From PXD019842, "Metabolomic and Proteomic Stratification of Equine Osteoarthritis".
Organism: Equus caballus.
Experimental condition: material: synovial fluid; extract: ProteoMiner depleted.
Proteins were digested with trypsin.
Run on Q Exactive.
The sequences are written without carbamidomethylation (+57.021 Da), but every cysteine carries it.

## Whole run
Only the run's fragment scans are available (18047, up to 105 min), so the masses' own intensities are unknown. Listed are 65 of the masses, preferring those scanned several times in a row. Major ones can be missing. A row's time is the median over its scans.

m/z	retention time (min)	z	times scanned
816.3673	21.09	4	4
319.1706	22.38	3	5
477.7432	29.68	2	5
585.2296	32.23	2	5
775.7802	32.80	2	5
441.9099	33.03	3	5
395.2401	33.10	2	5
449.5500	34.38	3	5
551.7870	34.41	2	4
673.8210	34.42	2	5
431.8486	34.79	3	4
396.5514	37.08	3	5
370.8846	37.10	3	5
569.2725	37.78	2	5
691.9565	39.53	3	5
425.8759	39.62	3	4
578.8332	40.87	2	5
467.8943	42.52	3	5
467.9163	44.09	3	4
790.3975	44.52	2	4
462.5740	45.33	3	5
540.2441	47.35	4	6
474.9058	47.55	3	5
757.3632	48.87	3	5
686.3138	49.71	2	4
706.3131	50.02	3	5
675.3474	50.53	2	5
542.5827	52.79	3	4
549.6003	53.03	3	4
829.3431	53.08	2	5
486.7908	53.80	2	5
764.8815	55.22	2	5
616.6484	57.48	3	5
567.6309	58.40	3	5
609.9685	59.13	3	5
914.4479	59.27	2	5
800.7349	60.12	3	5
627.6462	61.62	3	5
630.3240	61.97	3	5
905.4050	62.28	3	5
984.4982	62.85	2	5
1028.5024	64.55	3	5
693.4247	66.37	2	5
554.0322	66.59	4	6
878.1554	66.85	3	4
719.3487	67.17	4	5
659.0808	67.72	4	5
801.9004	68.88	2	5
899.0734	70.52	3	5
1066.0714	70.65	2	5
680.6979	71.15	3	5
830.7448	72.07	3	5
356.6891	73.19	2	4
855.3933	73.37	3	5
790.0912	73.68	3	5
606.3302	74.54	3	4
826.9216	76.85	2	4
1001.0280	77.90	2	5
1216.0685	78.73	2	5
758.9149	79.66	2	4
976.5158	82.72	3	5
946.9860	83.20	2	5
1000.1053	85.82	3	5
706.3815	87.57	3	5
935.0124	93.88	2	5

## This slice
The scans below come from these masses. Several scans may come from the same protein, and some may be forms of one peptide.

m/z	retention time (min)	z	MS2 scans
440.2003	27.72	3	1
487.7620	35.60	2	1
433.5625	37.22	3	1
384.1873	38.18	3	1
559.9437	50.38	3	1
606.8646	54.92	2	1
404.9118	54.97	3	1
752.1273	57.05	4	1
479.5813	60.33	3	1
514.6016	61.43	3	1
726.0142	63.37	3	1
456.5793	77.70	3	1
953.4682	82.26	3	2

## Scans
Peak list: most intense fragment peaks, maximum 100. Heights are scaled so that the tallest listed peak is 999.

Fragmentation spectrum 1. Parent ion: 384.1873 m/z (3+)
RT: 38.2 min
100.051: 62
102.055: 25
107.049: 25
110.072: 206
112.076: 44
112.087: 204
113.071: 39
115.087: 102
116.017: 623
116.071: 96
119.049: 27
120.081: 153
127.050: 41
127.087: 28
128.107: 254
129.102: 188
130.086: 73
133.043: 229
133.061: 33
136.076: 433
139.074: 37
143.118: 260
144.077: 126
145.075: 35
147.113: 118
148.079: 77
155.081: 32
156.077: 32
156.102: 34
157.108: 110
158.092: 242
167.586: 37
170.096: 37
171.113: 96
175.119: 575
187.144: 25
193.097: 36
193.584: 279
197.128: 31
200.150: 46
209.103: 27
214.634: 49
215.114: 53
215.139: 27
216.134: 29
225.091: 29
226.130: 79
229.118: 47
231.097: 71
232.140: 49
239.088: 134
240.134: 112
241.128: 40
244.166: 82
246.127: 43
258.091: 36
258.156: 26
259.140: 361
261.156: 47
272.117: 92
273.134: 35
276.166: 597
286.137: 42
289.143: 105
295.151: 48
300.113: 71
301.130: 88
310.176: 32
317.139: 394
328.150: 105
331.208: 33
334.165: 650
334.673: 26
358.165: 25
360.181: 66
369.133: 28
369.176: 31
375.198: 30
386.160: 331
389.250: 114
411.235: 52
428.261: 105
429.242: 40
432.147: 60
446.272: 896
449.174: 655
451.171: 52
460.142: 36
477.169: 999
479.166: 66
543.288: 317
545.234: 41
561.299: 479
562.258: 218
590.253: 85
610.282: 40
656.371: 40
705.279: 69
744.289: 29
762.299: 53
First choice: RCCLDGLTR (secure, 99%)
Protein: C4a anaphylatoxin (LOC100059239, A0A9L0R7H5)
Assigned peaks:
b3: 477.169
y4: 446.272
a3: 449.174
y2: 276.166
y1: 175.119
y5: 561.299
b2: 317.139
y2-NH3: 259.140
y5-H2O: 543.288
internal GL-CO: 143.118
y1-NH3: 158.092
imm. C(cam): 133.043
a4: 562.258
imm. R-NH3: 112.087
b3²⁺: 239.088
y3: 389.250
y1-H2O: 157.108
y4-H2O: 428.261
a2: 289.143
internal GL: 171.113
b4: 590.253
b2-NH3: 300.113
b5: 705.279
b6: 762.299
y4-H2O²⁺: 214.634
internal LD: 229.118
internal LDG: 286.137
y6-H2O: 656.371
y4-NH3: 429.242
b3-NH3: 460.142
internal LT-H2O: 197.128
b6-H2O: 744.289
internal LT: 215.139
y2-H2O: 258.156
internal LT-CO: 187.144

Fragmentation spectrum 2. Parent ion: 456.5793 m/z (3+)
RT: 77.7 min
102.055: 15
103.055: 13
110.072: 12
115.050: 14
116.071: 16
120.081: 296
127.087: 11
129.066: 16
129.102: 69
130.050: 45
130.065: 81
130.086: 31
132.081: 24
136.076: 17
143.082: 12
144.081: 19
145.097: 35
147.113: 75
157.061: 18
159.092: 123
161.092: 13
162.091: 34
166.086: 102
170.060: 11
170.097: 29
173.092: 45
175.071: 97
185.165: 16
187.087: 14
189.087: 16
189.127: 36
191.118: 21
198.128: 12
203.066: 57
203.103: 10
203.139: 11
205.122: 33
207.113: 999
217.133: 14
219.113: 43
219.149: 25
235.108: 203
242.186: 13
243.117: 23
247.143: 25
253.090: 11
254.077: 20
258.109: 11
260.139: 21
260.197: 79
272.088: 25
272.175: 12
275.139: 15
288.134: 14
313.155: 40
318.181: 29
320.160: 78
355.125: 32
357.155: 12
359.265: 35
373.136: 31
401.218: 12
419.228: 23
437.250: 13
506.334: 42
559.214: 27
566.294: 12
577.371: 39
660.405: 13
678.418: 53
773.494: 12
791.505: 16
First choice: DSSTWLTAFVLK (secure, 99%)
Protein: C4a anaphylatoxin (LOC100059239, A0A9L0R7H5)
Assigned peaks:
imm. F: 120.081
imm. W: 159.092
a2: 175.071
y2: 260.197
internal TAF: 320.160
y1: 147.113
y1-H2O: 129.102
b2: 203.066
y6: 678.418
y4: 506.334
y5: 577.371
y3: 359.265
y1-NH3: 130.086
b4-H2O: 373.136
internal AFV: 318.181
b5-H2O: 559.214
b3-H2O: 272.088
internal TAFV: 419.228
y7: 791.505
y2-H2O: 242.186
y6-H2O: 660.405
y7-H2O: 773.494
internal TWL: 401.218

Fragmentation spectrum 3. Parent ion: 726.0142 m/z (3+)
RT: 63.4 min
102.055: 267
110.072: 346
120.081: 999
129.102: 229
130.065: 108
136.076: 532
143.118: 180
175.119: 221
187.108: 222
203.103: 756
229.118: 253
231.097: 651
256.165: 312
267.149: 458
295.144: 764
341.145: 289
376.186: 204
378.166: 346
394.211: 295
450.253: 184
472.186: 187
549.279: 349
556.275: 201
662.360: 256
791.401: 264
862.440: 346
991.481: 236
First choice: AAIIESPGGEMEEAELTSWR (probable, 90%)
Protein: C4a anaphylatoxin (LOC100059239, A0A9L0R7H5)
Assigned peaks:
y4: 549.279
y7: 862.440
b3: 256.165
internal PGGE: 341.145
imm. E: 102.055
y6: 791.401
y5: 662.360
y8: 991.481
y1: 175.119
internal PGGEM: 472.186

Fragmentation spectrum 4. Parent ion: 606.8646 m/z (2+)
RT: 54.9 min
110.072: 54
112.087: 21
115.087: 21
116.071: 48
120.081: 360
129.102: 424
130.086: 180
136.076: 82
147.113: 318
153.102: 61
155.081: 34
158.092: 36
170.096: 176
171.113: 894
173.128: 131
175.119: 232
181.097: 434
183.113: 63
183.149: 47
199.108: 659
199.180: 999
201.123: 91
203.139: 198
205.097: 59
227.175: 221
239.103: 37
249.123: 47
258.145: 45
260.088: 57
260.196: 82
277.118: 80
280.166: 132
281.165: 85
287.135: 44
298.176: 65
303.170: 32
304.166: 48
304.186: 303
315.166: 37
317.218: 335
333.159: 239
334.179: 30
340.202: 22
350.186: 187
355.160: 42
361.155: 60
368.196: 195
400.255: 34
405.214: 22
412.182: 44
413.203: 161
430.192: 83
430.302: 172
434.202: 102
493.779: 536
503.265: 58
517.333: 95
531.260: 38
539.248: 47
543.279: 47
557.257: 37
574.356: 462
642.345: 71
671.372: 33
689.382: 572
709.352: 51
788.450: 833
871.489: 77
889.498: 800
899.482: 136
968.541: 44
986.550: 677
First choice: ILPTVDGSLGLK (secure, 99%)
Protein: BPI fold containing family A member 2 (BPIFA2, F7DU87)
Assigned peaks:
a2: 199.180
internal LG: 171.113
y8: 788.450
y9: 889.498
y10: 986.550
internal PT: 199.108
y7: 689.382
y10²⁺: 493.779
y6: 574.356
internal PT-H2O: 181.097
y1-H2O: 129.102
y3: 317.218
y1: 147.113
b2: 227.175
y1-NH3: 130.086
y4: 430.302
internal PTVD: 413.203
internal PTV-H2O: 280.166
internal TV-CO: 173.128
y5: 517.333
internal TV: 201.123
y2: 260.196
y9-H2O: 871.489
internal PTV: 298.176
internal TV-H2O: 183.113
internal DGS: 260.088
internal GSL: 258.145
y10-H2O: 968.541
internal PTVDGS: 557.257
internal GSLG: 315.166
y7-H2O: 671.372

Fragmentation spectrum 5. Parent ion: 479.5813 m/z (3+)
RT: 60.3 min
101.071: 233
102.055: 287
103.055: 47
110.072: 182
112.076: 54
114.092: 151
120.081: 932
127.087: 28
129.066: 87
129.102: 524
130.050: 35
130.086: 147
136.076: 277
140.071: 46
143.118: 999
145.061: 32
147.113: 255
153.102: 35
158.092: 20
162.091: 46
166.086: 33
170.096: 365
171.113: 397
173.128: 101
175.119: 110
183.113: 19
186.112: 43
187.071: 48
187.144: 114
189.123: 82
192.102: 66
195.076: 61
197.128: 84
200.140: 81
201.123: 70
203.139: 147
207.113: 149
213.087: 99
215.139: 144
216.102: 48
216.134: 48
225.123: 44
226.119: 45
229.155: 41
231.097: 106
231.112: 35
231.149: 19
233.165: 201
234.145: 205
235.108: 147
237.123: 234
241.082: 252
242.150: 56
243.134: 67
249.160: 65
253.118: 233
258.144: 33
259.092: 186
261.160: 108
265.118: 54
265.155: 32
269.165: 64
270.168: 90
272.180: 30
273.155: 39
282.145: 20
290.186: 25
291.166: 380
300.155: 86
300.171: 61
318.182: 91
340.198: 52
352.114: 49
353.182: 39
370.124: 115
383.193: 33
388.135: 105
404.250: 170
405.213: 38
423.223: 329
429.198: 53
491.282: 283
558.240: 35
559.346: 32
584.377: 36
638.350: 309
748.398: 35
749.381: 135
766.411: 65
First choice: GIEEELQFSLGSK (secure, 99%)
Protein: C4a anaphylatoxin (LOC100059239, A0A9L0R7H5)
Assigned peaks:
a2: 143.118
imm. F: 120.081
y1-H2O: 129.102
b2: 171.113
y3: 291.166
y6: 638.350
imm. E: 102.055
y5: 491.282
y1: 147.113
imm. Q: 101.071
y2: 234.145
y4: 404.250
y1-NH3: 130.086
y7-NH3: 749.381
internal EEE-H2O: 370.124
internal EEE: 388.135
b3: 300.155
y7: 766.411
b4: 429.198
y2-H2O: 216.134
y3-H2O: 273.155
internal FSLG: 405.213
y7-H2O: 748.398
b2-H2O: 153.102
b5: 558.240
internal SLG: 258.144
b3-H2O: 282.145

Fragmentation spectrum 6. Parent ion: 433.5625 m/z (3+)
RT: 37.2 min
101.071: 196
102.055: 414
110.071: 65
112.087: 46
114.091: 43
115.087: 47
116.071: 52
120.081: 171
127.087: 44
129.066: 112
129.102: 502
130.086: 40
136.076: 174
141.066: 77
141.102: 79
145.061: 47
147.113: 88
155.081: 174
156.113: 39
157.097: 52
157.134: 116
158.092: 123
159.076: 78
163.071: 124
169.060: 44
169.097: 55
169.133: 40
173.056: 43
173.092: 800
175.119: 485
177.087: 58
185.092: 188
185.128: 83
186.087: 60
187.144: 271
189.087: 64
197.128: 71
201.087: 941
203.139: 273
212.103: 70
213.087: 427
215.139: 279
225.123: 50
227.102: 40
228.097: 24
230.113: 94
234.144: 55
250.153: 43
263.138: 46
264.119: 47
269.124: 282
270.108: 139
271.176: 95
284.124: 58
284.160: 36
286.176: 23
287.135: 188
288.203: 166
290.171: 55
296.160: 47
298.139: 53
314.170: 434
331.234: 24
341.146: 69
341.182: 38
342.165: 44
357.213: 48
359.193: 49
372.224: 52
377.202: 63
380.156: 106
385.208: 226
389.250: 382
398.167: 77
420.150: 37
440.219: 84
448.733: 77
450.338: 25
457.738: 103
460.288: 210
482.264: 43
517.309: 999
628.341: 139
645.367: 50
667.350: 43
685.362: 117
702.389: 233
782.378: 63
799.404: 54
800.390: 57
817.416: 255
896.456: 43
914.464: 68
First choice: AELAPDGQGATLR (secure, 99%)
Protein: BPI fold containing family A member 2 (BPIFA2, F7DU87)
Assigned peaks:
y5: 517.309
b2: 201.087
a2: 173.092
y1: 175.119
b3: 314.170
internal PD: 213.087
imm. E: 102.055
y3: 389.250
internal TL: 215.139
internal TL-CO: 187.144
y8: 817.416
y7: 702.389
b4: 385.208
y4: 460.288
imm. Q: 101.071
internal PD-CO: 185.092
y2: 288.203
internal PDG: 270.108
y6-NH3: 628.341
y1-NH3: 158.092
y7-NH3: 685.362
internal LA-CO: 157.134
internal GA: 129.066
y9²⁺: 457.738
y2-NH3: 271.176
internal GAT: 230.113
internal LA: 185.128
internal AP-CO: 141.102
internal PDGQ: 398.167
y9-H2O²⁺: 448.733
internal TL-H2O: 197.128
internal GAT-H2O: 212.103
internal APDG: 341.146
y9: 914.464
internal GQ: 186.087
internal APD: 284.124
y8-NH3: 800.390
internal AP: 169.097
y8-H2O: 799.404
y3-NH3: 372.224
y6: 645.367
a4: 357.213
b3-H2O: 296.160
internal DG-CO: 145.061
imm. R-NH3: 112.087
b5: 482.264
y5-H2O²⁺: 250.153
y9-H2O: 896.456
internal DG: 173.056
a3: 286.176

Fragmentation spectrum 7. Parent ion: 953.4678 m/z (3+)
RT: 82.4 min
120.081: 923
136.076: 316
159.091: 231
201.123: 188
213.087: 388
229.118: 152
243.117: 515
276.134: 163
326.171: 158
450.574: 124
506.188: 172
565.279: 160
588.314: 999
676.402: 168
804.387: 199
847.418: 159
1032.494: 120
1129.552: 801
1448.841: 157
First choice: EVYTATSIFQDDFVIPDISEPGTWK (uncertain, 60%); or anything else (uncertain, 40%)
Protein: C4a anaphylatoxin (LOC100059239, A0A9L0R7H5), if the peptide is right
Assigned peaks:
y5: 588.314
imm. F: 120.081
y10: 1129.552
internal PD: 213.087
imm. Y: 136.076
imm. W: 159.091
y7: 804.387
a2: 201.123
internal FQDD: 506.188
internal FQ: 276.134
y10²⁺: 565.279
b8-H2O: 847.418
internal IPD: 326.171
b2: 229.118
y9: 1032.494

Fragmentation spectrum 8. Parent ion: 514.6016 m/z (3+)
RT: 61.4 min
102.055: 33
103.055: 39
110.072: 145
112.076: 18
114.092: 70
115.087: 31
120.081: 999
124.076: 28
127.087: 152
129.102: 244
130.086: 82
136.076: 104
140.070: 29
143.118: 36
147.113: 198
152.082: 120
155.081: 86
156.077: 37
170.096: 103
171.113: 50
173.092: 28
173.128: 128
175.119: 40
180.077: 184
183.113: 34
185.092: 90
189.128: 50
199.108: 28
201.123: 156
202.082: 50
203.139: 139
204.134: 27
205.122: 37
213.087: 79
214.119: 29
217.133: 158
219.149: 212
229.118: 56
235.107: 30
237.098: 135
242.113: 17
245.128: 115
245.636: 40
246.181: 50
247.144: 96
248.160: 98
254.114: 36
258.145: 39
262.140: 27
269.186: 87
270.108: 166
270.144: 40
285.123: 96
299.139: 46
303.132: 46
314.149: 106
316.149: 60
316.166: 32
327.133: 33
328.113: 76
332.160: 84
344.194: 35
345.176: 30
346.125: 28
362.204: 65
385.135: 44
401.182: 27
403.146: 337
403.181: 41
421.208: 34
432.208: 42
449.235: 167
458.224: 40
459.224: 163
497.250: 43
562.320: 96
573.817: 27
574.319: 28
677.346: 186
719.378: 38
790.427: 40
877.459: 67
First choice: FVSSPFSLDLSNTK (secure, 99%)
Protein: C4a anaphylatoxin (LOC100059239, A0A9L0R7H5)
Assigned peaks:
imm. F: 120.081
y1-H2O: 129.102
a2: 219.149
y1: 147.113
y6: 677.346
y4: 449.235
internal SPF-H2O: 314.149
y2: 248.160
b2: 247.144
y5: 562.320
internal SPF: 332.160
y1-NH3: 130.086
y8: 877.459
y3: 362.204
internal SLD: 316.149
internal SNT: 303.132
y4-NH3: 432.208
y7: 790.427
y3-H2O: 344.194
b4: 421.208
b3-H2O: 316.166
y3-NH3: 345.176
y3-NH3²⁺: 173.092

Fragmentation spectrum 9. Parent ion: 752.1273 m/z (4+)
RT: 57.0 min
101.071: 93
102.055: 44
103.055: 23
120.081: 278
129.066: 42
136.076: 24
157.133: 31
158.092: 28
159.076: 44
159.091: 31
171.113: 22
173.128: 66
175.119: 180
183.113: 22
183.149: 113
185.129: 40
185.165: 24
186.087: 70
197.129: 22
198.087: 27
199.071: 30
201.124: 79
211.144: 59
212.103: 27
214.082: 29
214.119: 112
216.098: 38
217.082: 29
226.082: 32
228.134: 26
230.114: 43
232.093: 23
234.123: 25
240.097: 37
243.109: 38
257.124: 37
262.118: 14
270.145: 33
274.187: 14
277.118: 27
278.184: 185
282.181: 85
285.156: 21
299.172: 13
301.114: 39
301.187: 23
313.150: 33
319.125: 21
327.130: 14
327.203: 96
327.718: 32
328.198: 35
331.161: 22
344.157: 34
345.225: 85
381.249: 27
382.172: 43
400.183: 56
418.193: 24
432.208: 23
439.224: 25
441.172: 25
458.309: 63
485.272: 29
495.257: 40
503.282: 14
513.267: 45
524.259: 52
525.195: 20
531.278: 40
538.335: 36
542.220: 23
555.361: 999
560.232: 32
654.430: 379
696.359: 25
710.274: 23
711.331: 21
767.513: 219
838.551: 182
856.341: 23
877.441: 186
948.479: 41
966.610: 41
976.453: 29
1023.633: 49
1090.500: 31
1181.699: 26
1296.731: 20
First choice: LSSGSVSETQNFEQNTDGTGQAIVPIAVR (secure, 99%)
Protein: C4a anaphylatoxin (LOC100059239, A0A9L0R7H5)
Assigned peaks:
y5: 555.361
y6: 654.430
imm. F: 120.081
y7: 767.513
y5²⁺: 278.184
y8: 838.551
y1: 175.119
internal PI-CO: 183.149
imm. Q: 101.071
y3: 345.225
internal PIA: 282.181
b2: 201.124
internal GQ: 186.087
a2: 173.128
y4: 458.309
internal PI: 211.144
y10: 1023.633
b6-H2O: 513.267
internal GT: 159.076
imm. E: 102.055
internal TQ: 230.114
y9: 966.610
internal AI: 185.129
b6: 531.278
internal QN: 243.109
internal NT: 216.098
internal GQA: 257.124
y5-NH3: 538.335
y3-NH3: 328.198
internal TQN: 344.157
b3-H2O: 270.145
y6²⁺: 327.718
b11: 1090.500
internal AI-CO: 157.133
internal SE-H2O: 199.071
internal SE: 217.082
b10: 976.453
internal SSG-H2O: 214.082
y1-NH3: 158.092
internal FE: 277.118
internal TQ-H2O: 212.103
internal AIVP: 381.249
internal NT-H2O: 198.087
y12: 1181.699
internal NF-CO: 234.123
b5: 432.208
internal SSG: 232.093
internal VP: 197.129
b2-H2O: 183.113
internal SGSV: 331.161
internal AV: 171.113
internal SSGS: 319.125
y13: 1296.731
internal NF: 262.118
y2: 274.187
a6: 503.282

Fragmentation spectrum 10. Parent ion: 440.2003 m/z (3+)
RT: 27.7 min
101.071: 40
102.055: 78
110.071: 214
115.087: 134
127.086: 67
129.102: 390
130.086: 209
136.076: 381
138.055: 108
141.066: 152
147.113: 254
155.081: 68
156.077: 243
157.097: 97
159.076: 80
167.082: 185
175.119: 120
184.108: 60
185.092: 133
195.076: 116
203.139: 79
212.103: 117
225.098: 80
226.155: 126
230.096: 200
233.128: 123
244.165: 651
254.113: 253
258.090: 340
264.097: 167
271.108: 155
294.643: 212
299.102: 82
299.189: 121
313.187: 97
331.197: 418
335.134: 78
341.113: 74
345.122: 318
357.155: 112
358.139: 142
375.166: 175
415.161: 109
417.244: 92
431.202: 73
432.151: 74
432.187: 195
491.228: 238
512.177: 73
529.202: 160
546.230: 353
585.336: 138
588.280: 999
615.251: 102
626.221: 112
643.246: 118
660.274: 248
First choice: NPYGNNAPCSPK (secure, 99%)
Protein: C4a anaphylatoxin (LOC100059239, A0A9L0R7H5)
Assigned peaks:
y5: 588.280
y2: 244.165
y3: 331.197
y1-H2O: 129.102
imm. Y: 136.076
b5: 546.230
internal PC: 258.090
internal PCS: 345.122
y1: 147.113
b6: 660.274
y4: 491.228
y5²⁺: 294.643
y1-NH3: 130.086
internal PC-CO: 230.096
b4: 432.187
internal SP-H2O: 167.082
b3: 375.166
b5-NH3: 529.202
b3-NH3: 358.139
internal SP: 185.092
y2-H2O: 226.155
b6-NH3: 643.246
b2: 212.103
b2-NH3: 195.076
b3-H2O: 357.155
b4-NH3: 415.161
y3-H2O: 313.187
y3-H2O²⁺: 157.097
internal YGN: 335.134
a2: 184.108

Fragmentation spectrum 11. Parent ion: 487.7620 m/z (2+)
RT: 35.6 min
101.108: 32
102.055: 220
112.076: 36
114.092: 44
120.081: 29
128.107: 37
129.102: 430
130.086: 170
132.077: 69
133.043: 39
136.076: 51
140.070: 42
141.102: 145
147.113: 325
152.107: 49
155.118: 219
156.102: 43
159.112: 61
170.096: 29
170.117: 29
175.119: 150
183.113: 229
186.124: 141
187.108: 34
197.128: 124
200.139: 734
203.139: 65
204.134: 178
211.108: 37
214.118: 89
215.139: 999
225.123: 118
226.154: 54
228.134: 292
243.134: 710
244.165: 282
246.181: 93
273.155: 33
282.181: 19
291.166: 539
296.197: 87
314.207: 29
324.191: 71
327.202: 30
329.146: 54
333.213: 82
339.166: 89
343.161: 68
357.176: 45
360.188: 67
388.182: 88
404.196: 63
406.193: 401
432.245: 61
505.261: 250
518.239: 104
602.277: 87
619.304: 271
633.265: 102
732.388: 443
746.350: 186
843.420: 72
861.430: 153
First choice: LELNVDSGK (secure, 99%)
Protein: C4a anaphylatoxin (LOC100059239, A0A9L0R7H5)
Assigned peaks:
a2: 215.139
internal LN-CO: 200.139
b2: 243.134
y3: 291.166
y7: 732.388
y1-H2O: 129.102
y4: 406.193
y1: 147.113
internal LN: 228.134
y6: 619.304
y5: 505.261
imm. E: 102.055
y2: 204.134
y1-NH3: 130.086
y8: 861.430
y2-H2O: 186.124
b2-H2O: 225.123
internal NV: 214.118
internal ELN-H2O: 339.166
y4-H2O: 388.182
y6-NH3: 602.277
y8-H2O: 843.420
internal NVD: 329.146
internal ELN: 357.176
y2-NH3: 187.108
y3-H2O: 273.155
imm. K: 101.108
internal LNV: 327.202

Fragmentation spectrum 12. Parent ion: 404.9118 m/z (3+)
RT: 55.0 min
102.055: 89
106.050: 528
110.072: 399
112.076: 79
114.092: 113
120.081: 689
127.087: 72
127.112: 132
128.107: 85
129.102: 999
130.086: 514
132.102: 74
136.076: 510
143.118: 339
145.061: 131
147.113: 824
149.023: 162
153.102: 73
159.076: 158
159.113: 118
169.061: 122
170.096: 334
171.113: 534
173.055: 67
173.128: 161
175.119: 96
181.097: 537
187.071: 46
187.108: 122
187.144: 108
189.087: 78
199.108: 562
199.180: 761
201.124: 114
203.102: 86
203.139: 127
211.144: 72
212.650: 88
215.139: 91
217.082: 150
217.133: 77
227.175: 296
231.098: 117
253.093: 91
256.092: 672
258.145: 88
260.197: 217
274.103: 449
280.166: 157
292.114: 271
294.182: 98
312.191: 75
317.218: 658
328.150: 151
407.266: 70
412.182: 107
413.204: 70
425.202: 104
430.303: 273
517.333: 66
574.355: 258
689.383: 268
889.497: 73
The same neutral mass as scan 4, in a different charge state and at about the same time. The peaks in common include that scan's y1, y2, y3, y4, y5, y6, y7 and y9.
First choice: ILPTVDGSLGLK (secure, 99%)
Protein: BPI fold containing family A member 2 (BPIFA2, F7DU87)
Assigned peaks:
y1-H2O: 129.102
y1: 147.113
a2: 199.180
y3: 317.218
y1-NH3: 130.086
b2: 227.175
y4: 430.303
y7: 689.383
y6: 574.355
y2: 260.197
y3²⁺: 159.113
internal LPT-H2O: 294.182
internal GSL: 258.145
internal LPT: 312.191
y9: 889.497
b4-H2O: 407.266
internal PTVD: 413.204
y5: 517.333

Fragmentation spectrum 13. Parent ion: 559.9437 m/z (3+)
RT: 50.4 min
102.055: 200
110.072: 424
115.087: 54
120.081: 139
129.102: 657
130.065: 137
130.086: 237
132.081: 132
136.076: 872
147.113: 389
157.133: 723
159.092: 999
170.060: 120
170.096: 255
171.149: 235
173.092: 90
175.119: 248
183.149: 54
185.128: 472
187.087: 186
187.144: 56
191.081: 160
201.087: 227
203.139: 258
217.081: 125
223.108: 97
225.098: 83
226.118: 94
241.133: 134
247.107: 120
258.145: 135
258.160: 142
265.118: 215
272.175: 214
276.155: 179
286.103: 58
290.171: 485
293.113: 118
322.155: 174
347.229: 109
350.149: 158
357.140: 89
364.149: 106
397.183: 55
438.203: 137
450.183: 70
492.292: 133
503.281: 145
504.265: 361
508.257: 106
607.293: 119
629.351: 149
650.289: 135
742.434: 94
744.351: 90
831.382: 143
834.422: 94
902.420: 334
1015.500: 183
First choice: LAEYWIASHTTEEK (secure, 99%)
Protein: C4a anaphylatoxin (LOC100059239, A0A9L0R7H5)
Assigned peaks:
imm. W: 159.092
imm. Y: 136.076
a2: 157.133
y1-H2O: 129.102
b2: 185.128
imm. H: 110.072
y1: 147.113
y8: 902.420
y1-NH3: 130.086
internal AE: 201.087
internal EY-CO: 265.118
imm. E: 102.055
y9: 1015.500
y2: 276.155
internal YW-CO: 322.155
internal YW: 350.149
y7: 831.382
y2-H2O: 258.145
y5: 607.293
internal EY: 293.113
y9²⁺: 508.257
internal AEY: 364.149
internal AE-CO: 173.092
y6: 744.351
internal SH: 225.098
internal ASHT: 397.183

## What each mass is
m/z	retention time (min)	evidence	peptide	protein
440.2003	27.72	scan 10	NPYGNNAPCSPK	C4a anaphylatoxin (A0A9L0R7H5)
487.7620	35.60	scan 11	LELNVDSGK	C4a anaphylatoxin (A0A9L0R7H5)
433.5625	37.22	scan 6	AELAPDGQGATLR	BPIFA2
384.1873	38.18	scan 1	RCCLDGLTR	C4a anaphylatoxin (A0A9L0R7H5)
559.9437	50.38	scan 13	LAEYWIASHTTEEK	C4a anaphylatoxin (A0A9L0R7H5)
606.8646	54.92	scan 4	ILPTVDGSLGLK	BPIFA2
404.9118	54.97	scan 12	ILPTVDGSLGLK	BPIFA2
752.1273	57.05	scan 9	LSSGSVSETQNFEQNTDGTGQAIVPIAVR	C4a anaphylatoxin (A0A9L0R7H5)
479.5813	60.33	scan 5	GIEEELQFSLGSK	C4a anaphylatoxin (A0A9L0R7H5)
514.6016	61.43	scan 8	FVSSPFSLDLSNTK	C4a anaphylatoxin (A0A9L0R7H5)
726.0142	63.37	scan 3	AAIIESPGGEMEEAELTSWR	C4a anaphylatoxin (A0A9L0R7H5)
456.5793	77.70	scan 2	DSSTWLTAFVLK	C4a anaphylatoxin (A0A9L0R7H5)
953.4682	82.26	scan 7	EVYTATSIFQDDFVIPDISEPGTWK (uncertain)	C4a anaphylatoxin (A0A9L0R7H5), if the peptide is right

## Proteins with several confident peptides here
- Scans 1, 2, 3, 5, 8, 9, 10, 11 and 13: 9 peptides of C4a anaphylatoxin (LOC100059239, A0A9L0R7H5). These scans cover residues 60-71, 342-375, 409-437, 571-579, 701-709, 1073-1084, 1312-1325 and 1353-1365 of its 1744 residues. Scan 7 may belong here too.
- Scans 4, 6 and 12: 2 peptides of BPI fold containing family A member 2 (BPIFA2, F7DU87). These scans cover residues 92-103 and 114-126 of its 249 residues.